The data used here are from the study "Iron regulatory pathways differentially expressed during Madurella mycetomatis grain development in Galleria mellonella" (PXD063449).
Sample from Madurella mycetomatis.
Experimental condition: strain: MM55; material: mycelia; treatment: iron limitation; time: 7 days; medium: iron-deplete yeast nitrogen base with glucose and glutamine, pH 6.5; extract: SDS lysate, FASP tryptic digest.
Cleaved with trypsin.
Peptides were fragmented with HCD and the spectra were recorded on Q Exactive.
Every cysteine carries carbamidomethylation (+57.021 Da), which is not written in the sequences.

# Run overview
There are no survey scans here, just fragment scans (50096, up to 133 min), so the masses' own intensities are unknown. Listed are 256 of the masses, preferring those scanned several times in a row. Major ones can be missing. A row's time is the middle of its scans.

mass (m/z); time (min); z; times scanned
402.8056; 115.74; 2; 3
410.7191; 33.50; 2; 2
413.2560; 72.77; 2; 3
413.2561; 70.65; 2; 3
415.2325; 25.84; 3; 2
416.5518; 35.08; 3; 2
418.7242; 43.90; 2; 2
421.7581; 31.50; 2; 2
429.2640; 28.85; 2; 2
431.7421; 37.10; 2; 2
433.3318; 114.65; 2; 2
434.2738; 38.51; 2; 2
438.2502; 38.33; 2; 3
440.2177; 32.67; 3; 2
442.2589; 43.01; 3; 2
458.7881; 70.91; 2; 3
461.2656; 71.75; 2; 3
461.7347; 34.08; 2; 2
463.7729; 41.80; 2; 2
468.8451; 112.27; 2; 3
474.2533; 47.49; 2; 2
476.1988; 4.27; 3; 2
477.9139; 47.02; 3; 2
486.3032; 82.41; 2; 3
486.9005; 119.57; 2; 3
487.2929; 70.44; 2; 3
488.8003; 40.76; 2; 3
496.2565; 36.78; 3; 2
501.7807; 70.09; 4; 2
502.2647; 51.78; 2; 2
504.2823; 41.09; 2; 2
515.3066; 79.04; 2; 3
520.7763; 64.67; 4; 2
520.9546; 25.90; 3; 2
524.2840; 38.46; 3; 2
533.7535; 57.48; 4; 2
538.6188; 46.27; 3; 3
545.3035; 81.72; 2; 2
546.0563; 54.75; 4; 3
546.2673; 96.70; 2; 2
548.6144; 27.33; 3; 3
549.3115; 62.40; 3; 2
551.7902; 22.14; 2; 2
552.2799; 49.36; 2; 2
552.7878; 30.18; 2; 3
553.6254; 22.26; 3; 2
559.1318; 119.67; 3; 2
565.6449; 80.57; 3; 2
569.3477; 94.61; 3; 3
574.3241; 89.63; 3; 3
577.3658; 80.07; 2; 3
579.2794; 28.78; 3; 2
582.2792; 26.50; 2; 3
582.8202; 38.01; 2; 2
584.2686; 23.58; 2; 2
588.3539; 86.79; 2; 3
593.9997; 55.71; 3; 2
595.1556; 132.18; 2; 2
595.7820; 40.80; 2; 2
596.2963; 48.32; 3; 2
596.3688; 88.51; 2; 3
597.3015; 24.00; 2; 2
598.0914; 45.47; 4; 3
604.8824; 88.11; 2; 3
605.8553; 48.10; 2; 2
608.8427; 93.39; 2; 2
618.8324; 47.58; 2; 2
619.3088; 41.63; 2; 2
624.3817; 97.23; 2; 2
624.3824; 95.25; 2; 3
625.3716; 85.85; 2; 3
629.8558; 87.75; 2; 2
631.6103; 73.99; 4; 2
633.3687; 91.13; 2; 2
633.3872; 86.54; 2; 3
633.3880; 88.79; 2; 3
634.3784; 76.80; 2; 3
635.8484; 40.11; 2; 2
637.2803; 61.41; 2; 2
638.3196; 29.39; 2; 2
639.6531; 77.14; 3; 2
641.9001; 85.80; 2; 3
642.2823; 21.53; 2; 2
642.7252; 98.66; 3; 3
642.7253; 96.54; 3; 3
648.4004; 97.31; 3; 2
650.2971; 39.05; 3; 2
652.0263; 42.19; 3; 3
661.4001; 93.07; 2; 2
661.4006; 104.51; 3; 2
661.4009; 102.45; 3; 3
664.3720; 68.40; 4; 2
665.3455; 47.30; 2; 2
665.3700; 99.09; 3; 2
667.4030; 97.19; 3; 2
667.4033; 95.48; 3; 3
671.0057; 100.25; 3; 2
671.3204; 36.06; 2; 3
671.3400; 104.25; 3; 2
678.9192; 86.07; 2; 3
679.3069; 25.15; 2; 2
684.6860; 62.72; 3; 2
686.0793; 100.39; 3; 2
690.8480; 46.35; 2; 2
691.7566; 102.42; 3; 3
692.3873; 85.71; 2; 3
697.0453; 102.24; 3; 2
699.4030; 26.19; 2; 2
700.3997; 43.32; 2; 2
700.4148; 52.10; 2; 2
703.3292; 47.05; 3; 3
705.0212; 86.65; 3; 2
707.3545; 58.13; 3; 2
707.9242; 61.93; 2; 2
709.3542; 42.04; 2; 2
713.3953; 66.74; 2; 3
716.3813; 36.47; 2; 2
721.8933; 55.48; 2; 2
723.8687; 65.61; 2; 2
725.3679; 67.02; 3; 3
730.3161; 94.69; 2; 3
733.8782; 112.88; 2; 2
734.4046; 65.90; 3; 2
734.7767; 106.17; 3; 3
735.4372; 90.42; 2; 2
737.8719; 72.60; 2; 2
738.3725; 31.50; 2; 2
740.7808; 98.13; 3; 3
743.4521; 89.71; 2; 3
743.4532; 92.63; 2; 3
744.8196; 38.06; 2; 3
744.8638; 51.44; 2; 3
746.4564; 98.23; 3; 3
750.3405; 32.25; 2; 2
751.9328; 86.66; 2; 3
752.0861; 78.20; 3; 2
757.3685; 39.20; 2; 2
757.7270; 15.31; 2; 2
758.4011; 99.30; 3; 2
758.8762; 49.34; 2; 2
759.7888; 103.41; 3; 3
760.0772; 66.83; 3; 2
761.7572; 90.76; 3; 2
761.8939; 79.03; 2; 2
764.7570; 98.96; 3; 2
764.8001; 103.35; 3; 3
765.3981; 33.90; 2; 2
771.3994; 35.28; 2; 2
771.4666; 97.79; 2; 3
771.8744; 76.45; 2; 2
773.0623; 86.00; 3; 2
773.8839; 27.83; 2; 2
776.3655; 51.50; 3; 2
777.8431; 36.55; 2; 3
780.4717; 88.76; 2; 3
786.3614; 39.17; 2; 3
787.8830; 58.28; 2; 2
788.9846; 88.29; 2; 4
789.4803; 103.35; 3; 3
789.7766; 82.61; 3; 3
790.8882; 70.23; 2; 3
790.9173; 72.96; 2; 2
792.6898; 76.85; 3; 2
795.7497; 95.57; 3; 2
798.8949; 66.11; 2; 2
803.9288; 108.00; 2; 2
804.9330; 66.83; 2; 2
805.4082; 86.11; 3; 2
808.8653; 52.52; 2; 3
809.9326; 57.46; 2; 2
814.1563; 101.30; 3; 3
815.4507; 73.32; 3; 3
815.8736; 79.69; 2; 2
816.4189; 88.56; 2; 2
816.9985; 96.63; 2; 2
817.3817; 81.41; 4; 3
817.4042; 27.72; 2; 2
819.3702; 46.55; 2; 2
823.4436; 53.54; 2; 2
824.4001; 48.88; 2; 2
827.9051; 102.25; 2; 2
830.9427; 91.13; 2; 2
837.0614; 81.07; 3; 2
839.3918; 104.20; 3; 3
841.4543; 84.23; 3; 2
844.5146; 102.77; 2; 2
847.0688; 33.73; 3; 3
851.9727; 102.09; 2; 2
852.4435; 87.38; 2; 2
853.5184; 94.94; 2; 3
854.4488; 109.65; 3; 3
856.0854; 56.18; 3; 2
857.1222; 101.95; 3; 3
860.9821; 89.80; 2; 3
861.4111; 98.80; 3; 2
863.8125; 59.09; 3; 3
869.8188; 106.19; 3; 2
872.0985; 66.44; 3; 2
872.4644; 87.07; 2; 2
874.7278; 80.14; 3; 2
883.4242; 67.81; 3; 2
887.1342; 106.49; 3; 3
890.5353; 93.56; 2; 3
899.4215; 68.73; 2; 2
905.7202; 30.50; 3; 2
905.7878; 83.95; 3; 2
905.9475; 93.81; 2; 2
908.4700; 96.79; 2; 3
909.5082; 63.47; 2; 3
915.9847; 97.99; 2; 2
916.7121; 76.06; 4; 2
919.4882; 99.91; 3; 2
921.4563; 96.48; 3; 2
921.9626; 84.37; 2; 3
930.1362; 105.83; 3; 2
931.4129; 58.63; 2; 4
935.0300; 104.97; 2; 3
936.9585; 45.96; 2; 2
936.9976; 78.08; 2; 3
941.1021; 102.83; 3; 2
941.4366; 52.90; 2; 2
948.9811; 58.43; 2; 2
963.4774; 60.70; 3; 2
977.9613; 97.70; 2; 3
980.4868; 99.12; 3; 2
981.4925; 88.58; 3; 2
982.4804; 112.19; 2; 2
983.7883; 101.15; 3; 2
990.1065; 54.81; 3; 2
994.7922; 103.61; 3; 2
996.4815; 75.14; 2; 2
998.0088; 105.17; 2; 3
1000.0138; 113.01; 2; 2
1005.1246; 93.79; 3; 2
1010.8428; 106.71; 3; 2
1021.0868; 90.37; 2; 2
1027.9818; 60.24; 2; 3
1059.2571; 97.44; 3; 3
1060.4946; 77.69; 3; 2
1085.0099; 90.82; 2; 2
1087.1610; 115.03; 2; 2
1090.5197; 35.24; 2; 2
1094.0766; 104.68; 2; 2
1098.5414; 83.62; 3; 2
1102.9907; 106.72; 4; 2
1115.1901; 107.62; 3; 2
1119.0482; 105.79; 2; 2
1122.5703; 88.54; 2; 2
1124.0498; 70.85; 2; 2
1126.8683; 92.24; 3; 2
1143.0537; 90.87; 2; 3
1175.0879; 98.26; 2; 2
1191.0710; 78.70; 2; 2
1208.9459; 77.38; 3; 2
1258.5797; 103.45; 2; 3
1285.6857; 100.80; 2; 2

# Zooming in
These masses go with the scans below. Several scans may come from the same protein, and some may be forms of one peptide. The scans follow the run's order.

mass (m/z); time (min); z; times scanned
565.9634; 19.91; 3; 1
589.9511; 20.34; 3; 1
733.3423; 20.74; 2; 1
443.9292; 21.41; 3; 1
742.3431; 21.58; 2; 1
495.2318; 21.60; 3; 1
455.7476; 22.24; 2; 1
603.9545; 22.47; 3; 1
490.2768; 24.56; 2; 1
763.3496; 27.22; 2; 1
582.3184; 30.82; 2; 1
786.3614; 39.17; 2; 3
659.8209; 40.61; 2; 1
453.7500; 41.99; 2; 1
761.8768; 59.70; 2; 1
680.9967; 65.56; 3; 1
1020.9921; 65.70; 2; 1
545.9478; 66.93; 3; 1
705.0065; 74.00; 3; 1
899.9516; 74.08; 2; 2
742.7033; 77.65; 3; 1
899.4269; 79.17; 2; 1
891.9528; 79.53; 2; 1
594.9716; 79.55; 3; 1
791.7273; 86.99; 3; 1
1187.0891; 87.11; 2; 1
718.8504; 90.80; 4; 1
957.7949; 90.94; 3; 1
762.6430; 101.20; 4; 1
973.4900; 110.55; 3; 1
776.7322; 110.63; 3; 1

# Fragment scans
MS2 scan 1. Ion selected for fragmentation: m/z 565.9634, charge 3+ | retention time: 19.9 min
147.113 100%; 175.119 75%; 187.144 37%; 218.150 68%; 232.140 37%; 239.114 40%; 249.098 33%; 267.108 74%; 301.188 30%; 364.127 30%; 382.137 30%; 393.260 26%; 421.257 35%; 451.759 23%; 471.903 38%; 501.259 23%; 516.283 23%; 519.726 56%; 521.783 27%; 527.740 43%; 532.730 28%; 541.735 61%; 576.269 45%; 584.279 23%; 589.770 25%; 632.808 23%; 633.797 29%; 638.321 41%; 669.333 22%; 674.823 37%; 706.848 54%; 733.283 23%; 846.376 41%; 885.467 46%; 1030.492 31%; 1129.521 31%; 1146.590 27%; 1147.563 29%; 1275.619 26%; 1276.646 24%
Peak identities: {"y1": 147.113, "y2": 218.150, "y9(2+)": 516.283, "y10": 1146.590, "y11": 1275.619, "y11(2+)": 638.321, "y12(2+)": 706.848, "b4": 421.257, "b11(2+)": 632.808, "b12-17(2+)": 674.823, "a4": 393.260, "internal HED-18": 364.127, "internal HED": 382.137}
Candidates, best first: {"LGIHEDSQNRNTLAK": 0.99}
Protein: Heat shock protein 90 (MMYC01_207924, A0A175VT02)

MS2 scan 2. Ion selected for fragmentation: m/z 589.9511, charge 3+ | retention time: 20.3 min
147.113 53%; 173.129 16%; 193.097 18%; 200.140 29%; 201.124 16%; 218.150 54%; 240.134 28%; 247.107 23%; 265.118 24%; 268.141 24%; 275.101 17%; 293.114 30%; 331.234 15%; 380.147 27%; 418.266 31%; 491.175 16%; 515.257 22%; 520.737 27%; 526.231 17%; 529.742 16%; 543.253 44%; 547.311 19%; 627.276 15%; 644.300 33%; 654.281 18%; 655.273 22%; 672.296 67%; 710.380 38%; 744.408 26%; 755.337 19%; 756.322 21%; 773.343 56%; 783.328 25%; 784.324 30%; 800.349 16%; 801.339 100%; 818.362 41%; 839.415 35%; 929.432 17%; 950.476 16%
Peak identities: {"y1": 147.113, "y2": 218.150, "y3": 331.234, "y4": 418.266, "y5": 547.311, "y7": 839.415, "b4": 543.253, "b5": 672.296, "b6": 801.339, "b7": 929.432, "b8(2+)": 529.742, "y2-18": 200.140, "y2-17": 201.124, "y8-17": 950.476, "b2-17": 268.141, "b4-17": 526.231, "b5-18": 654.281, "b5-17": 655.273, "b6-18": 783.328, "b8-18(2+)": 520.737, "a4": 515.257, "a5": 644.300, "a6": 773.343, "internal EY-28": 265.118, "internal EY-18": 275.101, "internal EY": 293.114, "internal YES": 380.147}
Candidates, best first: {"QREEEEKEYESLAK": 0.99}
Protein: Heat shock protein 90 (MMYC01_207924, A0A175VT02)

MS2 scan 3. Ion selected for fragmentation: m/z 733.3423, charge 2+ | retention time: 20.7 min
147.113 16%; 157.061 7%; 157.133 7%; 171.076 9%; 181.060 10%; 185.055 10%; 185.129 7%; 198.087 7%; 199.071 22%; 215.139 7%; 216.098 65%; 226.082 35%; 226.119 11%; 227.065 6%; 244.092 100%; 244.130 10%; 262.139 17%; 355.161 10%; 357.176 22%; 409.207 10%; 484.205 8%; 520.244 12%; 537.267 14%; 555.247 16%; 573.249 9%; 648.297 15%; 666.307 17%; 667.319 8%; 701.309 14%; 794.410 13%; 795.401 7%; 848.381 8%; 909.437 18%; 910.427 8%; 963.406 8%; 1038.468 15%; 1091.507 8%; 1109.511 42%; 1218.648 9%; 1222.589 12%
Peak identities: {"y1": 147.113, "y2": 262.139, "y3": 409.207, "y4": 537.267, "y5": 666.307, "y6": 794.410, "y7": 909.437, "y8": 1038.468, "y9": 1109.511, "y10": 1222.589, "b2": 244.092, "b3": 357.176, "y2-18": 244.130, "y4-17": 520.244, "y5-18": 648.297, "y9-18": 1091.507, "y11-18(2+)": 667.319, "b2-18": 226.082, "b2-17": 227.065, "a2": 216.098, "internal IA-28": 157.133, "internal IA": 185.129}
Candidates, best first: {"NEIAEDKEQFDK": 0.99}
Protein: Heat shock protein 90 (MMYC01_207924, A0A175VT02)

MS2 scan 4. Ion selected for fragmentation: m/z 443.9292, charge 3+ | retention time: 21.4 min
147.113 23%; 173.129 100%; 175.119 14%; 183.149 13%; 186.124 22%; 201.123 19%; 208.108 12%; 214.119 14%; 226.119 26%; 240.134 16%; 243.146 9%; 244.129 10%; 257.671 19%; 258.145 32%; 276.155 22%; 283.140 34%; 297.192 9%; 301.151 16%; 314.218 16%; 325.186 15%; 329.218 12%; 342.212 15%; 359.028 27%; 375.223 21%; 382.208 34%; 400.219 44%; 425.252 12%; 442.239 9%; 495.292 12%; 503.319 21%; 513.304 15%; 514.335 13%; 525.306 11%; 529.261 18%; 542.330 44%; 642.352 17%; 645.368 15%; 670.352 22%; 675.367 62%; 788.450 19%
Peak identities: {"y1": 147.113, "y2": 276.155, "y3": 375.223, "y4": 503.319, "y6": 675.367, "y7": 788.450, "b2": 201.123, "b3": 329.218, "b5": 542.330, "y2-18": 258.145, "b4-18": 425.252, "b5-17": 525.306, "a2": 173.129, "a5": 514.335, "internal NV-28": 186.124, "internal NV": 214.119, "internal KN": 243.146, "internal DK": 244.129, "internal GDK": 301.151, "internal KNV": 342.212, "internal GDKV": 400.219}
Candidates, best first: {"SLKNVLGDKVEK": 0.99}
Protein: Heat shock protein 90 (MMYC01_207924, A0A175VT02)

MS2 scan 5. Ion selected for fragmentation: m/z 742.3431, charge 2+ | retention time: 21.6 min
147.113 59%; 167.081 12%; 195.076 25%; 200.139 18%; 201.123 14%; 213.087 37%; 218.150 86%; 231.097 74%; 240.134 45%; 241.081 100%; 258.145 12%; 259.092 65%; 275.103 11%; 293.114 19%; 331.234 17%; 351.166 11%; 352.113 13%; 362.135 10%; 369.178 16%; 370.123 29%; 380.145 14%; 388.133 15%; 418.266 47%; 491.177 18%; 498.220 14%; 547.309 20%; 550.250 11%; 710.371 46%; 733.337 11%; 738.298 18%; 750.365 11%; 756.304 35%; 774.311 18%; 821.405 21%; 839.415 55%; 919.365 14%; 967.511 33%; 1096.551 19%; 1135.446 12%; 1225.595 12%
Against scan 2, this peptide measures about 284.16 Da lighter. The peaks in common include scan 2's y1, y2, y3, y4, y5 and y7. Shifted by that mass: scan 2's b4 to 259.092 (b2 here), b5 to 388.133 (b3 here).
Peak identities: {"y1": 147.113, "y2": 218.150, "y3": 331.234, "y4": 418.266, "y5": 547.309, "y6": 710.371, "y7": 839.415, "y8": 967.511, "y9": 1096.551, "y10": 1225.595, "b2": 259.092, "b3": 388.133, "b6": 774.311, "y2-18": 200.139, "y2-17": 201.123, "y7-18": 821.405, "b2-18": 241.081, "b3-18": 370.123, "b6-18": 756.304, "b7-18": 919.365, "b9-18": 1135.446, "a2": 231.097, "p-18(2+)": 733.337, "internal EK-18": 240.134, "internal EK": 258.145, "internal EY-18": 275.103, "internal EY": 293.114, "internal YES-18": 362.135, "internal YES": 380.145, "internal EKEY": 550.250}
Candidates, best first: {"EEEEKEYESLAK": 0.99}
Protein: Heat shock protein 90 (MMYC01_207924, A0A175VT02)

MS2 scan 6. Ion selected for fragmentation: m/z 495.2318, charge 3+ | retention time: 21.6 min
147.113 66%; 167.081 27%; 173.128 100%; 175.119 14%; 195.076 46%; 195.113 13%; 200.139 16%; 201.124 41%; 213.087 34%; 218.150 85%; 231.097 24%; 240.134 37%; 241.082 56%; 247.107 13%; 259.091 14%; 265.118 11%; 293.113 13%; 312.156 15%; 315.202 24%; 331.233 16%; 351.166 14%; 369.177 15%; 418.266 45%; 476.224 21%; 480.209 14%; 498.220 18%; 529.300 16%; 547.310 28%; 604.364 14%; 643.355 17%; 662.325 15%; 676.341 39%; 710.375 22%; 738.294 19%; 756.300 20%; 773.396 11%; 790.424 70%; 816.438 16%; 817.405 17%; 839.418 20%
Same neutral mass as scan 5, in a different charge state and at about the same time. Shared peaks include that scan's b2, y1, y2, y3, y4, y5, y6 and y7.
Peak identities: {"y1": 147.113, "y2": 218.150, "y3": 331.233, "y4": 418.266, "y5": 547.310, "y6": 710.375, "y7": 839.418, "b2": 259.091, "y2-18": 200.139, "y2-17": 201.124, "y5-18": 529.300, "b2-18": 241.082, "b6-18": 756.300, "a2": 231.097, "internal EY-28": 265.118, "internal EY": 293.113}
Candidates, best first: {"EEEEKEYESLAK": 0.99}
Protein: Heat shock protein 90 (MMYC01_207924, A0A175VT02)

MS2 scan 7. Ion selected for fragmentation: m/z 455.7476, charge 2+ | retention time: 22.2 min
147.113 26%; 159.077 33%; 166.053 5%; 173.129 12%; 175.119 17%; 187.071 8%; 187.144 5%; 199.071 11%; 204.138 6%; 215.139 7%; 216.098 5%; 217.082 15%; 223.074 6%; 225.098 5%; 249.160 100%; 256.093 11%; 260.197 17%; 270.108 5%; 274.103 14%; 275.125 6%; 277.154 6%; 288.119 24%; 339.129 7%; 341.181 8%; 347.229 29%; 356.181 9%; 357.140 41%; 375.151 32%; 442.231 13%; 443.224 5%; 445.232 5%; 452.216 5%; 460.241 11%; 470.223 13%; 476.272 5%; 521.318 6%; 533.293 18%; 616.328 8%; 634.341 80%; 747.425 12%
Peak identities: {"y1": 147.113, "y2": 260.197, "y3": 347.229, "y4": 476.272, "y5": 533.293, "y6": 634.341, "y7": 747.425, "b2": 277.154, "y6-18": 616.328, "a2": 249.160, "internal TG": 159.077, "internal GE": 187.071, "internal IT-28": 187.144, "internal ES-18": 199.071, "internal IT": 215.139, "internal ES": 217.082, "internal GES-18": 256.093, "internal TGE-18": 270.108, "internal GES": 274.103, "internal TGE": 288.119, "internal TGES": 375.151}
Candidates, best first: {"YITGESIK": 0.99}
Protein: Heat shock protein 90 (MMYC01_207924, A0A175VT02)

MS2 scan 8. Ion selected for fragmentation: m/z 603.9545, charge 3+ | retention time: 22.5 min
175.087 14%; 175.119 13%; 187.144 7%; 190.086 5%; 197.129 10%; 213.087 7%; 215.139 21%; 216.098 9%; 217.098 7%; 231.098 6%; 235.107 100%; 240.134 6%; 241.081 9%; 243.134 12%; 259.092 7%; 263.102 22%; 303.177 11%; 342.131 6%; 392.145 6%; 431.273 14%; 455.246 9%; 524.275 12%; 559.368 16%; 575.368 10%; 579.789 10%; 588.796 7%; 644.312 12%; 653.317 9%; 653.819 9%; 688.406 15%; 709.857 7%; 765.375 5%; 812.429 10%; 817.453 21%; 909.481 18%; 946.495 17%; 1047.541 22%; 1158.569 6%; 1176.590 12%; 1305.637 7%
Peak identities: {"y1": 175.119, "y2": 303.177, "y3": 431.273, "y4": 559.368, "y5": 688.406, "y6": 817.453, "y7": 946.495, "y8": 1047.541, "y8(2+)": 524.275, "y9": 1176.590, "y9(2+)": 588.796, "y10": 1305.637, "y10(2+)": 653.317, "y11(2+)": 709.857, "b2": 263.102, "b3": 392.145, "y9-18": 1158.569, "y9-18(2+)": 579.789, "y10-18(2+)": 644.312, "y12-18(2+)": 765.375, "a2": 235.107, "internal ET-18": 213.087, "internal EL-28": 215.139, "internal ET": 231.098, "internal EE-18": 241.081, "internal EL": 243.134, "internal EE": 259.092, "y10(2+) M+1": 653.819}
Candidates, best first: {"DFELEETEEEKKQR": 0.99}
Protein: Heat shock protein 90 (MMYC01_207924, A0A175VT02)

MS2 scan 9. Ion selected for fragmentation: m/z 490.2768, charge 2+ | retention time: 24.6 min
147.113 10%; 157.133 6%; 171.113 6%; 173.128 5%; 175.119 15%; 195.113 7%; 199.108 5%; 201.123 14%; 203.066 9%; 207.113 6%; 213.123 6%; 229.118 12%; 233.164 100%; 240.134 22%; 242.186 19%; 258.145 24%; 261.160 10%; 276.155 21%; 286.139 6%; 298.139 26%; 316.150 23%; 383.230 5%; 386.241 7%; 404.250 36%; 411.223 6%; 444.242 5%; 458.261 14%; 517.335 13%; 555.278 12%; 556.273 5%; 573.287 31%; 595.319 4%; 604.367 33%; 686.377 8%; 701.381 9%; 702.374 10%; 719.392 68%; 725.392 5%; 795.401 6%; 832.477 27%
Peak identities: {"y1": 147.113, "y2": 276.155, "y3": 404.250, "y4": 517.335, "y5": 604.367, "y6": 719.392, "y7": 832.477, "b2": 261.160, "y2-18": 258.145, "y3-18": 386.241, "y6-18": 701.381, "y6-17": 702.374, "a2": 233.164, "internal SL-28": 173.128, "internal SL": 201.123, "internal DS": 203.066, "internal LD": 229.118, "internal LK": 242.186, "internal LDS-18": 298.139, "internal LDS": 316.150, "internal DSLK": 444.242, "internal SLKE": 458.261}
Candidates, best first: {"FLDSLKEK": 0.99}
Protein: Heat shock protein 90 (MMYC01_207924, A0A175VT02)

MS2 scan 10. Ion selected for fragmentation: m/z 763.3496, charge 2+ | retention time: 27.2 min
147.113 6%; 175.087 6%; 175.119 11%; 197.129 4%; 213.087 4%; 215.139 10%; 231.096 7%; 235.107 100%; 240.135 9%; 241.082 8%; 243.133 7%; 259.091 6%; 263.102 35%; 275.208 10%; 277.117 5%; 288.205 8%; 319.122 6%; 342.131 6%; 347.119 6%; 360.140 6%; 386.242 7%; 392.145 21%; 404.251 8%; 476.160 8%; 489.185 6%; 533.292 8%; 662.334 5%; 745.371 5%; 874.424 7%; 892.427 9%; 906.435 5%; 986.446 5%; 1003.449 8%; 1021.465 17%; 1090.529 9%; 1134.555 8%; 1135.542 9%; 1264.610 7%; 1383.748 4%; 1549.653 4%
Against scan 8, the neutral mass is about 284.16 Da lighter. Recurring here: scan 8's b2 and b3. Moved by the same mass: scan 8's y3 to 147.113 (y1 here), y4 to 275.208 (y2 here), y5 to 404.251 (y3 here), y6 to 533.292 (y4 here), y7 to 662.334 (y5 here).
Peak identities: {"y1": 147.113, "y2": 275.208, "y3": 404.251, "y4": 533.292, "y5": 662.334, "y7": 892.427, "y8": 1021.465, "y9": 1134.555, "b2": 263.102, "b3": 392.145, "y3-18": 386.242, "y6-18": 745.371, "y8-18": 1003.449, "a2": 235.107, "internal ET-18": 213.087, "internal EL-28": 215.139, "internal ET": 231.096, "internal EE-18": 241.082, "internal EL": 243.133, "internal EE": 259.091, "internal FE": 277.117, "internal EET-18": 342.131, "internal EET": 360.140, "internal EETE": 489.185}
Candidates, best first: {"DFELEETEEEKK": 0.99}
Protein: Heat shock protein 90 (MMYC01_207924, A0A175VT02)

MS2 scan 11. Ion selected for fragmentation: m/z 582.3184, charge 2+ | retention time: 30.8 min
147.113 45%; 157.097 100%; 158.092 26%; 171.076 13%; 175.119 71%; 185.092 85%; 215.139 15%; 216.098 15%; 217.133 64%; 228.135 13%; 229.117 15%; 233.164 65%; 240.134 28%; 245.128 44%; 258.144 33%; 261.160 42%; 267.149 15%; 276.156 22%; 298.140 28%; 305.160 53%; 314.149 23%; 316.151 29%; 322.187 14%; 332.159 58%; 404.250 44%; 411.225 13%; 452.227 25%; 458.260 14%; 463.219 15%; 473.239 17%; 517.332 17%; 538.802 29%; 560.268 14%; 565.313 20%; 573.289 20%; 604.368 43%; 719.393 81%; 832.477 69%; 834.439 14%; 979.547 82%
Relative to scan 9, the neutral mass is about 184.08 Da heavier. Recurring here: scan 9's y1, y2, y3, y4, y5, y6 and y7.
Peak identities: {"y1": 147.113, "y2": 276.156, "y3": 404.250, "y4": 517.332, "y5": 604.368, "y6": 719.393, "y7": 832.477, "y8": 979.547, "y9(2+)": 538.802, "b2": 185.092, "b3": 332.159, "b5": 560.268, "y2-18": 258.144, "b3-18": 314.149, "a2": 157.097, "internal PF-28": 217.133, "internal LD": 229.117, "internal FL-28": 233.164, "internal PF": 245.128, "internal FL": 261.160, "internal LDS-18": 298.140, "internal LDS": 316.151, "internal SLKE": 458.260, "internal FLDS": 463.219, "internal PFLD": 473.239}
Candidates, best first: {"SPFLDSLKEK": 0.99}
Protein: Heat shock protein 90 (MMYC01_207924, A0A175VT02)

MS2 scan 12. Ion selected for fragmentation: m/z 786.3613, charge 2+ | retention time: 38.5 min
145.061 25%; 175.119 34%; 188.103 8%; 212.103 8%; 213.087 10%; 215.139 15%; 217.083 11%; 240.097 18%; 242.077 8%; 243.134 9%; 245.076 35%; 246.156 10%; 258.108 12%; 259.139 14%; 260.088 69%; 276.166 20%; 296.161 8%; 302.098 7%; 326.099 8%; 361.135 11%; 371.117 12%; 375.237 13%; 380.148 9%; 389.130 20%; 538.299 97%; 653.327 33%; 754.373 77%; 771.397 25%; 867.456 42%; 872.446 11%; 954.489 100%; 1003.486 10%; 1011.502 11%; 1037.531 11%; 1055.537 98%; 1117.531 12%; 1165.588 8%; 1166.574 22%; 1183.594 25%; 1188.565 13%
Peak identities: {"y1": 175.119, "y2": 276.166, "y3": 375.237, "y4": 538.299, "y5": 653.327, "y6": 754.373, "y7": 867.456, "y8": 954.489, "y9": 1055.537, "y10": 1183.594, "b2": 145.061, "b3": 260.088, "b4": 389.130, "y2-17": 259.139, "y9-18": 1037.531, "y10-18": 1165.588, "y10-17": 1166.574, "b3-18": 242.077, "b4-18": 371.117, "a4": 361.135, "internal LT": 215.139, "internal TD": 217.083, "internal EQ-18": 240.097, "internal DE": 245.076, "internal EQ": 258.108, "internal GDE": 302.098, "internal TDY": 380.148}
Candidates, best first: {"SGDEQTSLTDYVTR": 0.99}
Protein: Heat shock protein 90 (MMYC01_207924, A0A175VT02)

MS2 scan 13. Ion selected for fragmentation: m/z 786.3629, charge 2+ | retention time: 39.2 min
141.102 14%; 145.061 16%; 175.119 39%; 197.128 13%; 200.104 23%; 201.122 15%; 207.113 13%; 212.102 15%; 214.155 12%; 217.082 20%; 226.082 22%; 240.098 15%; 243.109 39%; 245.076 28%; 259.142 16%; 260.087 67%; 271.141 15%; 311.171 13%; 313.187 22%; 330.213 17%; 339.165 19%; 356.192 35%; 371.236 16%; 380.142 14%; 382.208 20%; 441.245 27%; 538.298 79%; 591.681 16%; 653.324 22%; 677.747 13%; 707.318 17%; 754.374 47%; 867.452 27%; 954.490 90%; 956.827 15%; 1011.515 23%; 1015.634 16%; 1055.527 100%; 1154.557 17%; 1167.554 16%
The same precursor as scan 12. The peaks in common include scan 12's b3, y1, y4, y5, y6, y7, y8 and y9.
Peak identities: {"y1": 175.119, "y4": 538.298, "y5": 653.324, "y6": 754.374, "y7": 867.452, "y8": 954.490, "y9": 1055.527, "b2": 145.061, "b3": 260.087, "y2-17": 259.142, "internal SL": 201.122, "internal TD": 217.082, "internal DE": 245.076, "internal TDY": 380.142}
Candidates, best first: {"SGDEQTSLTDYVTR": 0.99}
Protein: Heat shock protein 90 (MMYC01_207924, A0A175VT02)

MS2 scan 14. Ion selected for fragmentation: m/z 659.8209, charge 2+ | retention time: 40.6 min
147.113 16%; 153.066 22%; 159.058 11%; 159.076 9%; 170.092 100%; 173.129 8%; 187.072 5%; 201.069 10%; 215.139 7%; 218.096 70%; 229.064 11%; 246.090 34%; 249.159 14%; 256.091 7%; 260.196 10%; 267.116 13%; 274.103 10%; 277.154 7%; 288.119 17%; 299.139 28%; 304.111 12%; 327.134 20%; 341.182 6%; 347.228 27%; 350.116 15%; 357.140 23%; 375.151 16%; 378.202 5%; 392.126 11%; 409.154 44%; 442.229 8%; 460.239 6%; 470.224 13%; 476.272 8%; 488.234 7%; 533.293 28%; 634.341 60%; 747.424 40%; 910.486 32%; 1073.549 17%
Compared with scan 7, this peptide measures about 408.15 Da heavier. Shared peaks include that scan's y1, y2, y3, y4, y5, y6 and y7.
Peak identities: {"y1": 147.113, "y2": 260.196, "y3": 347.228, "y4": 476.272, "y5": 533.293, "y6": 634.341, "y7": 747.424, "y8": 910.486, "y9": 1073.549, "b2": 246.090, "b3": 409.154, "b2-17": 229.064, "b3-17": 392.126, "a2": 218.096, "internal TG": 159.076, "internal GE": 187.072, "internal IT": 215.139, "internal YI-28": 249.159, "internal GES-18": 256.091, "internal GES": 274.103, "internal YI": 277.154, "internal TGE": 288.119, "internal YY-28": 299.139, "internal YY": 327.134, "internal TGES": 375.151, "internal YIT": 378.202}
Candidates, best first: {"NMYYITGESIK": 0.99}
Protein: Heat shock protein 90 (MMYC01_207924, A0A175VT02)

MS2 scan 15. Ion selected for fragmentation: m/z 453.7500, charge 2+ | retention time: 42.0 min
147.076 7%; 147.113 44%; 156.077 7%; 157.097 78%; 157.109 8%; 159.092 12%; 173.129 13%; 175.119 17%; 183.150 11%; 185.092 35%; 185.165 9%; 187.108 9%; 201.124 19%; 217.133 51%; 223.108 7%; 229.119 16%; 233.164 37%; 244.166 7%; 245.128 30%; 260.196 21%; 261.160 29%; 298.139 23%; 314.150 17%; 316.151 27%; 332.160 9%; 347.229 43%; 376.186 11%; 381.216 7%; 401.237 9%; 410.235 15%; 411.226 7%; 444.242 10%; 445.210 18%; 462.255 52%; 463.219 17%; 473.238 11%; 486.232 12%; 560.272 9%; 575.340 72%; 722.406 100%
Against scan 11, this peptide measures about 257.14 Da lighter. The peaks in common include scan 11's b2, b3, b5 and y1. Shifted by that mass: that scan's y4 to 260.196 (y2 here), y5 to 347.229 (y3 here), y6 to 462.255 (y4 here), y7 to 575.340 (y5 here), y8 to 722.406 (y6 here).
Peak identities: {"y1": 147.113, "y2": 260.196, "y3": 347.229, "y4": 462.255, "y5": 575.340, "y6": 722.406, "y7(2+)": 410.235, "b2": 185.092, "b3": 332.160, "b5": 560.272, "y4-18": 444.242, "b3-18": 314.150, "a2": 157.097, "internal SL-28": 173.129, "internal SL": 201.124, "internal PF-28": 217.133, "internal LD": 229.119, "internal FL-28": 233.164, "internal PF": 245.128, "internal FL": 261.160, "internal LDS-18": 298.139, "internal LDS": 316.151, "internal FLD": 376.186, "internal FLDS": 463.219, "internal PFLD": 473.238}
Candidates, best first: {"SPFLDSLK": 0.99}
Protein: Heat shock protein 90 (MMYC01_207924, A0A175VT02)

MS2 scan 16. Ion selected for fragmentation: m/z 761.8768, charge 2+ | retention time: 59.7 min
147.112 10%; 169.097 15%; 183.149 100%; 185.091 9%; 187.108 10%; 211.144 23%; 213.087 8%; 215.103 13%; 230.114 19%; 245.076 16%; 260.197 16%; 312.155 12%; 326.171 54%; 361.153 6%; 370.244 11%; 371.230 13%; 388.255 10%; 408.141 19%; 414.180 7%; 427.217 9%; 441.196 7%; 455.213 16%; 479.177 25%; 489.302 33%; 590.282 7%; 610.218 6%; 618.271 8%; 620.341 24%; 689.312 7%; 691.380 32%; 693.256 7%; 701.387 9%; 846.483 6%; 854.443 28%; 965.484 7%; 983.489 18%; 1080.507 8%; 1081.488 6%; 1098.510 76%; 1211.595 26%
Peak identities: {"y1": 147.112, "y2": 260.197, "y3": 388.255, "y4": 489.302, "y5": 620.341, "y6": 691.380, "y7": 854.443, "y8": 983.489, "y9": 1098.510, "y10": 1211.595, "b2": 215.103, "b3": 312.155, "y3-18": 370.244, "y3-17": 371.230, "y9-18": 1080.507, "y9-17": 1081.488, "a2": 187.108, "internal PI-28": 183.149, "internal DP-28": 185.091, "internal PI": 211.144, "internal DP": 213.087, "internal TQ": 230.114, "internal DE": 245.076, "internal DPI": 326.171, "internal MTQ": 361.153, "internal DEY": 408.141, "internal DPID": 441.196, "internal PIDE": 455.213, "internal DEYA": 479.177, "internal PIDEY": 618.271, "internal PIDEYA": 689.312}
Candidates, best first: {"VDPIDEYAMTQLK": 0.99}
Protein: Heat shock protein 90 (MMYC01_207924, A0A175VT02)

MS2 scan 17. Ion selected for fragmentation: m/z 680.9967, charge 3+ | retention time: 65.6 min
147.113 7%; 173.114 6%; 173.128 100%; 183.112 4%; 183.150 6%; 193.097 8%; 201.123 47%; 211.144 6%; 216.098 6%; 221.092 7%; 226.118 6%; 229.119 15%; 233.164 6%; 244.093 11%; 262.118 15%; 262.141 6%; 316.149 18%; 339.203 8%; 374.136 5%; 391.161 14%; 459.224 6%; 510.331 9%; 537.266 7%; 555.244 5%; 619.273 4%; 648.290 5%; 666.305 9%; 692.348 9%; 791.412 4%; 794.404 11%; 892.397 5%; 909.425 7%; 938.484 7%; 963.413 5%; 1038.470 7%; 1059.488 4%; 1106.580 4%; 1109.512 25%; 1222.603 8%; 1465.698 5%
Relative to scan 3, this peptide measures about 575.30 Da heavier. Shared peaks include that scan's y2, y4, y5, y6, y7, y8, y9 and y10.
Peak identities: {"y1": 147.113, "y2": 262.141, "y4": 537.266, "y5": 666.305, "y6": 794.404, "y7": 909.425, "y8": 1038.470, "y9": 1109.512, "y10": 1222.603, "y12": 1465.698, "b2": 201.123, "b3": 316.149, "y5-18": 648.290, "y7-17": 892.397, "b2-18": 183.112, "a2": 173.128, "internal NE-28": 216.098, "internal LD": 229.119, "internal NE": 244.093, "internal FN": 262.118, "internal FNE": 391.161}
Candidates, best first: {"SLDLFNEIAEDKEQFDK": 0.99}
Protein: Heat shock protein 90 (MMYC01_207924, A0A175VT02)

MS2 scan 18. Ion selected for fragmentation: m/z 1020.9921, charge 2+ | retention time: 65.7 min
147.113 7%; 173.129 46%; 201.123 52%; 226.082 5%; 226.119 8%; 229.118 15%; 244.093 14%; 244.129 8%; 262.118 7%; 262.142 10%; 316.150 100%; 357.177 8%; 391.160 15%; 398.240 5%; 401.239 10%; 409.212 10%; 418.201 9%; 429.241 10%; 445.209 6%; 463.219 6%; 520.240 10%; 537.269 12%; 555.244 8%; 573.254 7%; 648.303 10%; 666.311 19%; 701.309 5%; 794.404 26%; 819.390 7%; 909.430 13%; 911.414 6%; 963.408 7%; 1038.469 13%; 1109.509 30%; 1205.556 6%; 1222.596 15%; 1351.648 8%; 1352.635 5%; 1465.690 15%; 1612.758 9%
The same neutral mass as scan 17, in a different charge state and at about the same time. Recurring here: scan 17's y4, y5, y6, y7, y8, y9, y10 and y12.
Peak identities: {"y1": 147.113, "y2": 262.142, "y3": 409.212, "y4": 537.269, "y5": 666.311, "y6": 794.404, "y7": 909.430, "y8": 1038.469, "y9": 1109.509, "y10": 1222.596, "y11": 1351.648, "y12": 1465.690, "y13": 1612.758, "b2": 201.123, "b3": 316.150, "b4": 429.241, "b7": 819.390, "y2-18": 244.129, "y4-17": 520.240, "y5-18": 648.303, "y10-17": 1205.556, "a2": 173.129, "a4": 401.239, "internal NE-18": 226.082, "internal LD": 229.118, "internal NE": 244.093, "internal FN": 262.118, "internal NEI": 357.177, "internal FNE": 391.160}
Candidates, best first: {"SLDLFNEIAEDKEQFDK": 0.99}
Protein: Heat shock protein 90 (MMYC01_207924, A0A175VT02)

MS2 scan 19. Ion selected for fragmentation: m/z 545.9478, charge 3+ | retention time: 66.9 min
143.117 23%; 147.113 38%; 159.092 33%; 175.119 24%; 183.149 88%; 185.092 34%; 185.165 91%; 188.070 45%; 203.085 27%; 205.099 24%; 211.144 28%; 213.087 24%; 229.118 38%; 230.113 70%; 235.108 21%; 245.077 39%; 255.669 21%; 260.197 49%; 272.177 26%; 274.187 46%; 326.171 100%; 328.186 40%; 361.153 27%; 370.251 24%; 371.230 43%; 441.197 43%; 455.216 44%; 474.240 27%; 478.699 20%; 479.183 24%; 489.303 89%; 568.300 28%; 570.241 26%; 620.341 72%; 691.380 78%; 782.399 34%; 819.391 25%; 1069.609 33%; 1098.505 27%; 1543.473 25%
Relative to scan 16, the neutral mass is about 113.08 Da heavier. The peaks in common include that scan's y1, y2, y4, y5, y6 and y9. Shifted by that mass: that scan's b2 to 328.186 (b3 here).
Peak identities: {"y1": 147.113, "y2": 260.197, "y4": 489.303, "y5": 620.341, "y6": 691.380, "y9": 1098.505, "b3": 328.186, "b7": 782.399, "y3-17": 371.230, "a2": 185.165, "internal DPI": 326.171, "internal MTQ": 361.153, "internal DPID": 441.197, "internal PIDE": 455.216, "internal MTQL": 474.240}
Candidates, best first: {"LVDPIDEYAMTQLK": 0.98}
Protein: Heat shock protein 90 (MMYC01_207924, A0A175VT02)

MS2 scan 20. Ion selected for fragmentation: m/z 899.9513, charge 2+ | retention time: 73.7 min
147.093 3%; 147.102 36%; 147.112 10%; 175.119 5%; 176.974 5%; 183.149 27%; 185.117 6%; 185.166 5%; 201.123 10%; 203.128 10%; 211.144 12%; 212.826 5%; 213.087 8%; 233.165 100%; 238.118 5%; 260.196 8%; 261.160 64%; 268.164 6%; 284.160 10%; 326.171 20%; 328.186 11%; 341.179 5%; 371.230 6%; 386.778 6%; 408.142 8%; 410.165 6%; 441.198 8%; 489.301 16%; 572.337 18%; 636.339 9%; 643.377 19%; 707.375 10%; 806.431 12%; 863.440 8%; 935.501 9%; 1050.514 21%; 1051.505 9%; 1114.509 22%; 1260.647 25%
Against scan 19, this peptide measures about 163.07 Da heavier. The peaks in common include that scan's y1, y2 and y4.
Peak identities: {"y1": 147.112, "y2": 260.196, "y4": 489.301, "y5": 636.339, "y6": 707.375, "y9": 1114.509, "b2": 261.160, "y3-17": 371.230, "y5-64": 572.337, "y6-64": 643.377, "y9-64": 1050.514, "y11-64": 1260.647, "a2": 233.165, "internal PI-28": 183.149, "internal PI": 211.144, "internal DP": 213.087, "internal DPI": 326.171, "internal LVD": 328.186, "internal DEY": 408.142, "internal DPID": 441.198}
Candidates, best first: {"FLVDPIDEYAM[+15.9949]TQLK": 0.99}
Protein: Heat shock protein 90 (MMYC01_207924, A0A175VT02)

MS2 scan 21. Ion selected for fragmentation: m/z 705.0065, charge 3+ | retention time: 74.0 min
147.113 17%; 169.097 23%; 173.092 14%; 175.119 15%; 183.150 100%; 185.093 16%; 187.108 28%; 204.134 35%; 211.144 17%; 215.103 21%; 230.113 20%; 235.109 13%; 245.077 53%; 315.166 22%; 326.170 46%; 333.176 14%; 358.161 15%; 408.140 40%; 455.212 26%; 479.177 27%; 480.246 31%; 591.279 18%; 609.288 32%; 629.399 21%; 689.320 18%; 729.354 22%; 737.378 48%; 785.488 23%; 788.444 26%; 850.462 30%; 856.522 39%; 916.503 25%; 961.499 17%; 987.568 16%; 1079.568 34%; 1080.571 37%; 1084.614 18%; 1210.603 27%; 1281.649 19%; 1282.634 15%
Compared with scan 16, this peptide measures about 590.26 Da heavier. The peaks in common include scan 16's b2 and y1. Shifted by that mass: that scan's y2 to 850.462 (y7 here), y4 to 1079.568 (y9 here), y5 to 1210.603 (y10 here), y6 to 1281.649 (y11 here).
Peak identities: {"y1": 147.113, "y2": 204.134, "y3": 333.176, "y4": 480.246, "y5": 609.288, "y6": 737.378, "y7": 850.462, "y9": 1079.568, "y10": 1210.603, "y11": 1281.649, "b2": 215.103, "y3-18": 315.166, "y5-18": 591.279, "y8-17": 961.499, "a2": 187.108, "internal DPI": 326.170, "internal IDE": 358.161, "internal DEY": 408.140, "internal PIDE": 455.212, "internal DEYA": 479.177, "y9 M+1": 1080.571}
Candidates, best first: {"VDPIDEYAMTQLKEFEGK": 0.99}
Protein: Heat shock protein 90 (MMYC01_207924, A0A175VT02)

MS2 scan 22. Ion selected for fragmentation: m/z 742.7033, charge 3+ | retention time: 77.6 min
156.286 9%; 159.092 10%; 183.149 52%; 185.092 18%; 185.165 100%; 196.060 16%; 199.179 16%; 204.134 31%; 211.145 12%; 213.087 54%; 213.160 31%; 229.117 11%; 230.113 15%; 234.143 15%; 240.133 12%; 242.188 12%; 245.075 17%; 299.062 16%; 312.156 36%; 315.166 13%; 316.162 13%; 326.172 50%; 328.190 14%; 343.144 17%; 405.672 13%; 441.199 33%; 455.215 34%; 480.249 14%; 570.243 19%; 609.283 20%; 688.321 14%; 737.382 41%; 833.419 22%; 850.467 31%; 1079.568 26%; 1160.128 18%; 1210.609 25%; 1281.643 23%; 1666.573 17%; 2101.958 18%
Relative to scan 21, this peptide measures about 113.09 Da heavier. The peaks in common include that scan's y2, y4, y5, y6, y7, y9, y10 and y11. Moved by the same mass: that scan's b2 to 328.190 (b3 here).
Peak identities: {"y2": 204.134, "y4": 480.249, "y5": 609.283, "y6": 737.382, "y7": 850.467, "y9": 1079.568, "y10": 1210.609, "y11": 1281.643, "b2": 213.160, "b3": 328.190, "y3-18": 315.166, "a2": 185.165, "internal VDP": 312.156, "internal DPI": 326.172, "internal DPID": 441.199, "internal PIDE": 455.215}
Candidates, best first: {"LVDPIDEYAMTQLKEFEGK": 0.99}
Protein: Heat shock protein 90 (MMYC01_207924, A0A175VT02)

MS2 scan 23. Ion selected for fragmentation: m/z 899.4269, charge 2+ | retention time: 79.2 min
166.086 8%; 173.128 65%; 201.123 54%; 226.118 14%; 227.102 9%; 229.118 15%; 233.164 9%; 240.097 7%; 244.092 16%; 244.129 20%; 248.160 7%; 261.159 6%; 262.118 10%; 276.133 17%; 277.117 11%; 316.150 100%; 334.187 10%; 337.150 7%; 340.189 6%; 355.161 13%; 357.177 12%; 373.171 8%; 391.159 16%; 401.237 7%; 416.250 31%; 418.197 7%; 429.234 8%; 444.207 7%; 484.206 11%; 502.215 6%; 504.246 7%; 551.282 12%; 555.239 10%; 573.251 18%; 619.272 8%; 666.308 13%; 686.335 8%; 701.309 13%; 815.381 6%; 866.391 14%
Against scan 17, this peptide measures about 243.13 Da lighter. Shared peaks include that scan's b2 and b3. Moved by the same mass: that scan's y6 to 551.282 (y4 here), y7 to 666.308 (y5 here), y9 to 866.391 (y7 here).
Peak identities: {"y1": 166.086, "y4": 551.282, "y5": 666.308, "y7": 866.391, "b2": 201.123, "b3": 316.150, "b4": 429.234, "y2-18": 276.133, "y2-17": 277.117, "a2": 173.128, "a4": 401.237, "internal LD": 229.118, "internal LF-28": 233.164, "internal NE": 244.092, "internal DK": 244.129, "internal LF": 261.159, "internal FN": 262.118, "internal EDK-18": 355.161, "internal NEI": 357.177, "internal EDK": 373.171, "internal FNE": 391.159, "internal AEDK": 444.207, "internal EDKE": 502.215, "internal LFNE": 504.246}
Candidates, best first: {"SLDLFNEIAEDKEQF": 0.99}
Protein: Heat shock protein 90 (MMYC01_207924, A0A175VT02)

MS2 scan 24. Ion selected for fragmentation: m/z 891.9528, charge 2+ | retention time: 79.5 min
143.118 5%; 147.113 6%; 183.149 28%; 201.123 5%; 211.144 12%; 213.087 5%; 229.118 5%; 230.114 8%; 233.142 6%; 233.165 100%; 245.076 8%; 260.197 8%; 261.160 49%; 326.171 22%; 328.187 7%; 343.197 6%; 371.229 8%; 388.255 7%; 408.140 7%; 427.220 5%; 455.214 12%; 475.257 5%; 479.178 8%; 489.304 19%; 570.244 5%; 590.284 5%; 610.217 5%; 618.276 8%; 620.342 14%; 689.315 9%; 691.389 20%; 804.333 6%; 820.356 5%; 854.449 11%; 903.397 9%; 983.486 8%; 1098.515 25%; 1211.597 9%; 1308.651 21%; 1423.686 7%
Against scan 20, the neutral mass is about 16.00 Da lighter. The peaks in common include scan 20's b2, y1, y2 and y4. Moved by the same mass: scan 20's y5 to 620.342, y6 to 691.389, y9 to 1098.515.
Peak identities: {"y1": 147.113, "y2": 260.197, "y3": 388.255, "y4": 489.304, "y5": 620.342, "y6": 691.389, "y7": 854.449, "y8": 983.486, "y9": 1098.515, "y10": 1211.597, "y11": 1308.651, "y12": 1423.686, "b2": 261.160, "b4": 475.257, "y3-17": 371.229, "a2": 233.165, "internal PI-28": 183.149, "internal ID-28": 201.123, "internal PI": 211.144, "internal DP": 213.087, "internal ID": 229.118, "internal TQ": 230.114, "internal DE": 245.076, "internal DPI": 326.171, "internal LVD": 328.187, "internal TQL": 343.197, "internal DEY": 408.140, "internal PIDE": 455.214, "internal DEYA": 479.178, "internal PIDEY": 618.276, "internal PIDEYA": 689.315}
Candidates, best first: {"FLVDPIDEYAMTQLK": 0.99}
Protein: Heat shock protein 90 (MMYC01_207924, A0A175VT02)

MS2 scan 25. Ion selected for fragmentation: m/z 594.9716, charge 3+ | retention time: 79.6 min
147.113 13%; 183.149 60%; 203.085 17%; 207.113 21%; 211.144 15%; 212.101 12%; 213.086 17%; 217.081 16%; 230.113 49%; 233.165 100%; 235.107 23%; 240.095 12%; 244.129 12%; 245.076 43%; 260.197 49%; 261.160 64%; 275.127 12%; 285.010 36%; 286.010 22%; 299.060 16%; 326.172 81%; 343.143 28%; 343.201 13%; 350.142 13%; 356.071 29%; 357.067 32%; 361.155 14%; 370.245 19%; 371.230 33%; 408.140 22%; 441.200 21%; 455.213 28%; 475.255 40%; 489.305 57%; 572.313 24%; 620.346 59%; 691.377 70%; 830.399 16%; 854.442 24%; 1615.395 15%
The same neutral mass as scan 24, in a different charge state and at about the same time. Recurring here: that scan's b2, b4, y1, y2, y4, y5, y6 and y7.
Peak identities: {"y1": 147.113, "y2": 260.197, "y4": 489.305, "y5": 620.346, "y6": 691.377, "y7": 854.442, "b2": 261.160, "b4": 475.255, "b5": 572.313, "y3-18": 370.245, "y3-17": 371.230, "a2": 233.165, "internal PI-28": 183.149, "internal AM": 203.085, "internal YA-28": 207.113, "internal PI": 211.144, "internal TQ-18": 212.101, "internal DP": 213.086, "internal DE-28": 217.081, "internal TQ": 230.113, "internal YA": 235.107, "internal DE": 245.076, "internal DPI": 326.172, "internal MTQ-18": 343.143, "internal TQL": 343.201, "internal MTQ": 361.155, "internal DEY": 408.140, "internal DPID": 441.200, "internal PIDE": 455.213}
Candidates, best first: {"FLVDPIDEYAMTQLK": 0.99}
Protein: Heat shock protein 90 (MMYC01_207924, A0A175VT02)

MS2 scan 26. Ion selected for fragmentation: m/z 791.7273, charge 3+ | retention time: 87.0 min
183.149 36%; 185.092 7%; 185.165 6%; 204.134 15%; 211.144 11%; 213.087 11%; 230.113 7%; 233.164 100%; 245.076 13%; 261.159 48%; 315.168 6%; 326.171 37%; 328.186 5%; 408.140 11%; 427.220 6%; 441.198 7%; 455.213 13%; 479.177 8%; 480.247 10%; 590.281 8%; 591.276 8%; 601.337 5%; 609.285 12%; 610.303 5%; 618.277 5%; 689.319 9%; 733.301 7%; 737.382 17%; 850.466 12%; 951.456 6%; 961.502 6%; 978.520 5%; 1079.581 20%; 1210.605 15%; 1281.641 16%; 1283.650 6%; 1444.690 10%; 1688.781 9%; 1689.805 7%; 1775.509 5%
Compared with scan 22, the neutral mass is about 147.07 Da heavier. Recurring here: scan 22's y2, y4, y5, y6, y7, y9, y10 and y11.
Peak identities: {"y2": 204.134, "y4": 480.247, "y5": 609.285, "y6": 737.382, "y7": 850.466, "y8": 978.520, "y9": 1079.581, "y10": 1210.605, "y11": 1281.641, "y12": 1444.690, "y14": 1688.781, "b2": 261.159, "y3-18": 315.168, "y5-18": 591.276, "y8-17": 961.502, "a2": 233.164, "internal PI-28": 183.149, "internal DP-28": 185.092, "internal PI": 211.144, "internal DP": 213.087, "internal TQ": 230.113, "internal DE": 245.076, "internal DPI": 326.171, "internal LVD": 328.186, "internal DEY": 408.140, "internal DPID": 441.198, "internal PIDE": 455.213, "internal DEYA": 479.177, "internal PIDEY": 618.277}
Candidates, best first: {"FLVDPIDEYAMTQLKEFEGK": 0.99}
Protein: Heat shock protein 90 (MMYC01_207924, A0A175VT02)

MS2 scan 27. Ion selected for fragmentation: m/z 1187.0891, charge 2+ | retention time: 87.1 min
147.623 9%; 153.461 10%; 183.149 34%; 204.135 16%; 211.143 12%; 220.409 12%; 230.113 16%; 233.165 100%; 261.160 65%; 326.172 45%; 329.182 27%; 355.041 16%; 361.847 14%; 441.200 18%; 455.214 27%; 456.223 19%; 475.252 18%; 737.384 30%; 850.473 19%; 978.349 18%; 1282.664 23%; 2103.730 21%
Same neutral mass as scan 26, in a different charge state and at about the same time. Recurring here: that scan's b2, y2, y6 and y7.
Peak identities: {"y2": 204.135, "y6": 737.384, "y7": 850.473, "b2": 261.160, "b4": 475.252, "a2": 233.165, "internal PI-28": 183.149, "internal PI": 211.143, "internal TQ": 230.113, "internal DPI": 326.172, "internal DPID": 441.200, "internal PIDE": 455.214}
Candidates, best first: {"FLVDPIDEYAMTQLKEFEGK": 0.90}
Protein: Heat shock protein 90 (MMYC01_207924, A0A175VT02)

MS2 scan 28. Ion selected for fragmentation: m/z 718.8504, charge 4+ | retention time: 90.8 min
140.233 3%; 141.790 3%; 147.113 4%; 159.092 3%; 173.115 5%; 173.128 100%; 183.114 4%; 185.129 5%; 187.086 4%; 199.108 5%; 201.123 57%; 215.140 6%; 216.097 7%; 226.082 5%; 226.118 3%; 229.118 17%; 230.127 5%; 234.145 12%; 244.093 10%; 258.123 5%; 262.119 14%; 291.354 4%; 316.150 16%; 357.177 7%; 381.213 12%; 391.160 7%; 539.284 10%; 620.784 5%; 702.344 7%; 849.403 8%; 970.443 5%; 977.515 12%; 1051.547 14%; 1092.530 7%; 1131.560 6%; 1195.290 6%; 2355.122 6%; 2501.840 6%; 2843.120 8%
Peak identities: {"y1": 147.113, "y2": 234.145, "y3": 381.213, "y5": 539.284, "y6": 702.344, "y7": 849.403, "y8": 977.515, "y9": 1092.530, "y16(2+)": 970.443, "b2": 201.123, "b3": 316.150, "b2-18": 183.114, "a2": 173.128, "internal IA": 185.129, "internal NE-28": 216.097, "internal NE-18": 226.082, "internal LD": 229.118, "internal NE": 244.093, "internal FN": 262.119, "internal NEI": 357.177, "internal FNE": 391.160}
Candidates, best first: {"SLDLFNEIAEDKEQFDKFYSAFSK selected as M+1": 0.90}
Protein: Heat shock protein 90 (MMYC01_207924, A0A175VT02)

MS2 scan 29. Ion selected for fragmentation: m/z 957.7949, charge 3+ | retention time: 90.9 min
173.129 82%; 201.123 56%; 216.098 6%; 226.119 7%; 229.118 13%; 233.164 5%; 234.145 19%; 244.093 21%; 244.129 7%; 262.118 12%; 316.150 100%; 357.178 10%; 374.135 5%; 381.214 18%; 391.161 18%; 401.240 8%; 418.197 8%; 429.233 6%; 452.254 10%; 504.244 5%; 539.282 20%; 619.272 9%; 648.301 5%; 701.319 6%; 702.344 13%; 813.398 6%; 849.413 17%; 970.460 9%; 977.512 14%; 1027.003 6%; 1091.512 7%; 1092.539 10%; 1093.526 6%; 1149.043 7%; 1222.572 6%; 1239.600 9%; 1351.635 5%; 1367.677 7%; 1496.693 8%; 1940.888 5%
Against scan 18, this peptide measures about 830.39 Da heavier. Recurring here: that scan's b2, b3 and b4. Shifted by that mass: that scan's y1 to 977.512 (y8 here), y2 to 1092.539 (y9 here), y3 to 1239.600 (y10 here), y4 to 1367.677 (y11 here), y5 to 1496.693 (y12 here).
Peak identities: {"y2": 234.145, "y3": 381.214, "y4": 452.254, "y5": 539.282, "y6": 702.344, "y7": 849.413, "y8": 977.512, "y9": 1092.539, "y10": 1239.600, "y11": 1367.677, "y12": 1496.693, "y16(2+)": 970.460, "y17(2+)": 1027.003, "y18(2+)": 1091.512, "b2": 201.123, "b3": 316.150, "b4": 429.233, "y10-17": 1222.572, "a2": 173.129, "a4": 401.240, "internal NE-28": 216.098, "internal LD": 229.118, "internal NE": 244.093, "internal DK": 244.129, "internal FN": 262.118, "internal NEI": 357.178, "internal FNE": 391.161, "internal LFNE": 504.244}
Candidates, best first: {"SLDLFNEIAEDKEQFDKFYSAFSK": 0.99}
Protein: Heat shock protein 90 (MMYC01_207924, A0A175VT02)

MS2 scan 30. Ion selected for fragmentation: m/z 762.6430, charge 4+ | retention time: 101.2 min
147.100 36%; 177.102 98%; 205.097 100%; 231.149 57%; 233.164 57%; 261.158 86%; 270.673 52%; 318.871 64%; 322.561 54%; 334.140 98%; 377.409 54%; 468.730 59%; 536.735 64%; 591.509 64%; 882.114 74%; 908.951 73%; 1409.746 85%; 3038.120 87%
Peak identities: {"y12": 1409.746, "y15(2+)": 908.951, "b2": 205.097, "b3": 334.140, "a2": 177.102}
Candidates, best first: {"GFEVLFLVDPIDEYAMTQLKEFEGKK selected as M+1": 0.60}
Protein: Heat shock protein 90 (MMYC01_207924, A0A175VT02), if the peptide is right

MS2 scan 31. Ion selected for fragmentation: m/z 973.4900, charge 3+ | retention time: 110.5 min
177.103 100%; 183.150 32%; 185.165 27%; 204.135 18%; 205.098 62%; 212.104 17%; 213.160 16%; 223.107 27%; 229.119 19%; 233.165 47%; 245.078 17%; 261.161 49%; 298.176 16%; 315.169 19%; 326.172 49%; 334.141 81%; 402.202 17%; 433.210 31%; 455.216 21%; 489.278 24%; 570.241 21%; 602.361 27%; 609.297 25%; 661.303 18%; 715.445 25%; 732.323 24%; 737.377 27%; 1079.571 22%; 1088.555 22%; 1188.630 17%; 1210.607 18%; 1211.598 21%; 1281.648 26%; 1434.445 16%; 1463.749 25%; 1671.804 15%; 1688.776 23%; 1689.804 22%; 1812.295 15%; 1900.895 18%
Against scan 26, the neutral mass is about 545.29 Da heavier. Shared peaks include scan 26's y2, y5, y6, y9, y10, y11 and y14.
Peak identities: {"y2": 204.135, "y5": 609.297, "y6": 737.377, "y9": 1079.571, "y10": 1210.607, "y11": 1281.648, "y14": 1688.776, "b2": 205.098, "b3": 334.141, "b4": 433.210, "y3-18": 315.169, "b21-17(2+)": 1211.598, "a2": 177.103, "internal VL-28": 185.165, "internal VL": 213.160, "internal EV": 229.119, "internal LF-28": 233.165, "internal DE": 245.078, "internal LF": 261.161, "internal DPI": 326.172, "internal PIDE": 455.216}
Candidates, best first: {"GFEVLFLVDPIDEYAMTQLKEFEGK": 0.90}
Protein: Heat shock protein 90 (MMYC01_207924, A0A175VT02)

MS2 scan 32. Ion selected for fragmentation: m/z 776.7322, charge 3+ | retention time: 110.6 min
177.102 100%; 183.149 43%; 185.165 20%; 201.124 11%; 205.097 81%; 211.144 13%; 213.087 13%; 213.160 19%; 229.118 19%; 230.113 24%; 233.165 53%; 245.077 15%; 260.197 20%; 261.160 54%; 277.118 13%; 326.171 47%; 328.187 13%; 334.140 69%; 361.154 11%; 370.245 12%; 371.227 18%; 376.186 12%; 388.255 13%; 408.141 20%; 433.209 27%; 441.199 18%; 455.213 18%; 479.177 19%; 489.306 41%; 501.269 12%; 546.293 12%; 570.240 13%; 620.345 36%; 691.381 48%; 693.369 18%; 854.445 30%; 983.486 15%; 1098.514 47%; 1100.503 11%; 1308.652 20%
Against scan 25, the neutral mass is about 545.28 Da heavier. Shared peaks include scan 25's y2, y4, y5, y6 and y7.
Peak identities: {"y2": 260.197, "y3": 388.255, "y4": 489.306, "y5": 620.345, "y6": 691.381, "y7": 854.445, "y8": 983.486, "y9": 1098.514, "y11": 1308.652, "b2": 205.097, "b3": 334.140, "b4": 433.209, "b5": 546.293, "y3-18": 370.245, "y3-17": 371.227, "a2": 177.102, "internal PI-28": 183.149, "internal VL-28": 185.165, "internal EV-28": 201.124, "internal PI": 211.144, "internal DP": 213.087, "internal VL": 213.160, "internal EV": 229.118, "internal TQ": 230.113, "internal LF-28": 233.165, "internal DE": 245.077, "internal LF": 261.160, "internal FE": 277.118, "internal DPI": 326.171, "internal LVD": 328.187, "internal MTQ": 361.154, "internal FEV": 376.186, "internal DEY": 408.141, "internal DPID": 441.199, "internal PIDE": 455.213, "internal DEYA": 479.177}
Candidates, best first: {"GFEVLFLVDPIDEYAMTQLK": 0.99}
Protein: Heat shock protein 90 (MMYC01_207924, A0A175VT02)

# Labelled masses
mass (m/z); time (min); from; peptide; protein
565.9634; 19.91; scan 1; LGIHEDSQNRNTLAK; Heat shock protein 90 (A0A175VT02)
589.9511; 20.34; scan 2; QREEEEKEYESLAK; Heat shock protein 90 (A0A175VT02)
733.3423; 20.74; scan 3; NEIAEDKEQFDK; Heat shock protein 90 (A0A175VT02)
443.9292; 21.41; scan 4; SLKNVLGDKVEK; Heat shock protein 90 (A0A175VT02)
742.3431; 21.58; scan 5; EEEEKEYESLAK; Heat shock protein 90 (A0A175VT02)
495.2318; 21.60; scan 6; EEEEKEYESLAK; Heat shock protein 90 (A0A175VT02)
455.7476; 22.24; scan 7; YITGESIK; Heat shock protein 90 (A0A175VT02)
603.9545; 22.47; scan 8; DFELEETEEEKKQR; Heat shock protein 90 (A0A175VT02)
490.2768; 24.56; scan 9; FLDSLKEK; Heat shock protein 90 (A0A175VT02)
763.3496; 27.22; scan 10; DFELEETEEEKK; Heat shock protein 90 (A0A175VT02)
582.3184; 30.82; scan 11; SPFLDSLKEK; Heat shock protein 90 (A0A175VT02)
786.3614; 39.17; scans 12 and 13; SGDEQTSLTDYVTR; Heat shock protein 90 (A0A175VT02)
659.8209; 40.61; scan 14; NMYYITGESIK; Heat shock protein 90 (A0A175VT02)
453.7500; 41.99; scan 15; SPFLDSLK; Heat shock protein 90 (A0A175VT02)
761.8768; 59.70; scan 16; VDPIDEYAMTQLK; Heat shock protein 90 (A0A175VT02)
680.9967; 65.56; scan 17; SLDLFNEIAEDKEQFDK; Heat shock protein 90 (A0A175VT02)
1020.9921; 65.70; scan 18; SLDLFNEIAEDKEQFDK; Heat shock protein 90 (A0A175VT02)
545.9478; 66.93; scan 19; LVDPIDEYAMTQLK; Heat shock protein 90 (A0A175VT02)
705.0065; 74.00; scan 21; VDPIDEYAMTQLKEFEGK; Heat shock protein 90 (A0A175VT02)
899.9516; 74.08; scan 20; FLVDPIDEYAM[+15.9949]TQLK; Heat shock protein 90 (A0A175VT02)
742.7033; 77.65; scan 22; LVDPIDEYAMTQLKEFEGK; Heat shock protein 90 (A0A175VT02)
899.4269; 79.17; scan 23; SLDLFNEIAEDKEQF; Heat shock protein 90 (A0A175VT02)
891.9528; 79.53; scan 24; FLVDPIDEYAMTQLK; Heat shock protein 90 (A0A175VT02)
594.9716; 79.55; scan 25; FLVDPIDEYAMTQLK; Heat shock protein 90 (A0A175VT02)
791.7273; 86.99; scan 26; FLVDPIDEYAMTQLKEFEGK; Heat shock protein 90 (A0A175VT02)
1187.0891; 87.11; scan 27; FLVDPIDEYAMTQLKEFEGK; Heat shock protein 90 (A0A175VT02)
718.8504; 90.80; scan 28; SLDLFNEIAEDKEQFDKFYSAFSK selected as M+1; Heat shock protein 90 (A0A175VT02)
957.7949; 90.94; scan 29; SLDLFNEIAEDKEQFDKFYSAFSK; Heat shock protein 90 (A0A175VT02)
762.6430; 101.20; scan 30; GFEVLFLVDPIDEYAMTQLKEFEGKK selected as M+1 (uncertain); Heat shock protein 90 (A0A175VT02), if the peptide is right
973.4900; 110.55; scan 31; GFEVLFLVDPIDEYAMTQLKEFEGK; Heat shock protein 90 (A0A175VT02)
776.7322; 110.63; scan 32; GFEVLFLVDPIDEYAMTQLK; Heat shock protein 90 (A0A175VT02)

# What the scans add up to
- Scans 1, 2, 3, 4, 5, 6, 7, 8, 9, 10, 11, 12, 13, 14, 15, 16, 17, 18, 19, 20, 21, 22, 23, 24, 25, 26, 27, 28, 29, 31 and 32: 24 peptides of Heat shock protein 90 (MMYC01_207924, A0A175VT02). These scans cover residues 394-417, 421-435, 444-457, 464-474, 479-513 and 521-558 of its 703 residues. Scan 30 may belong here too.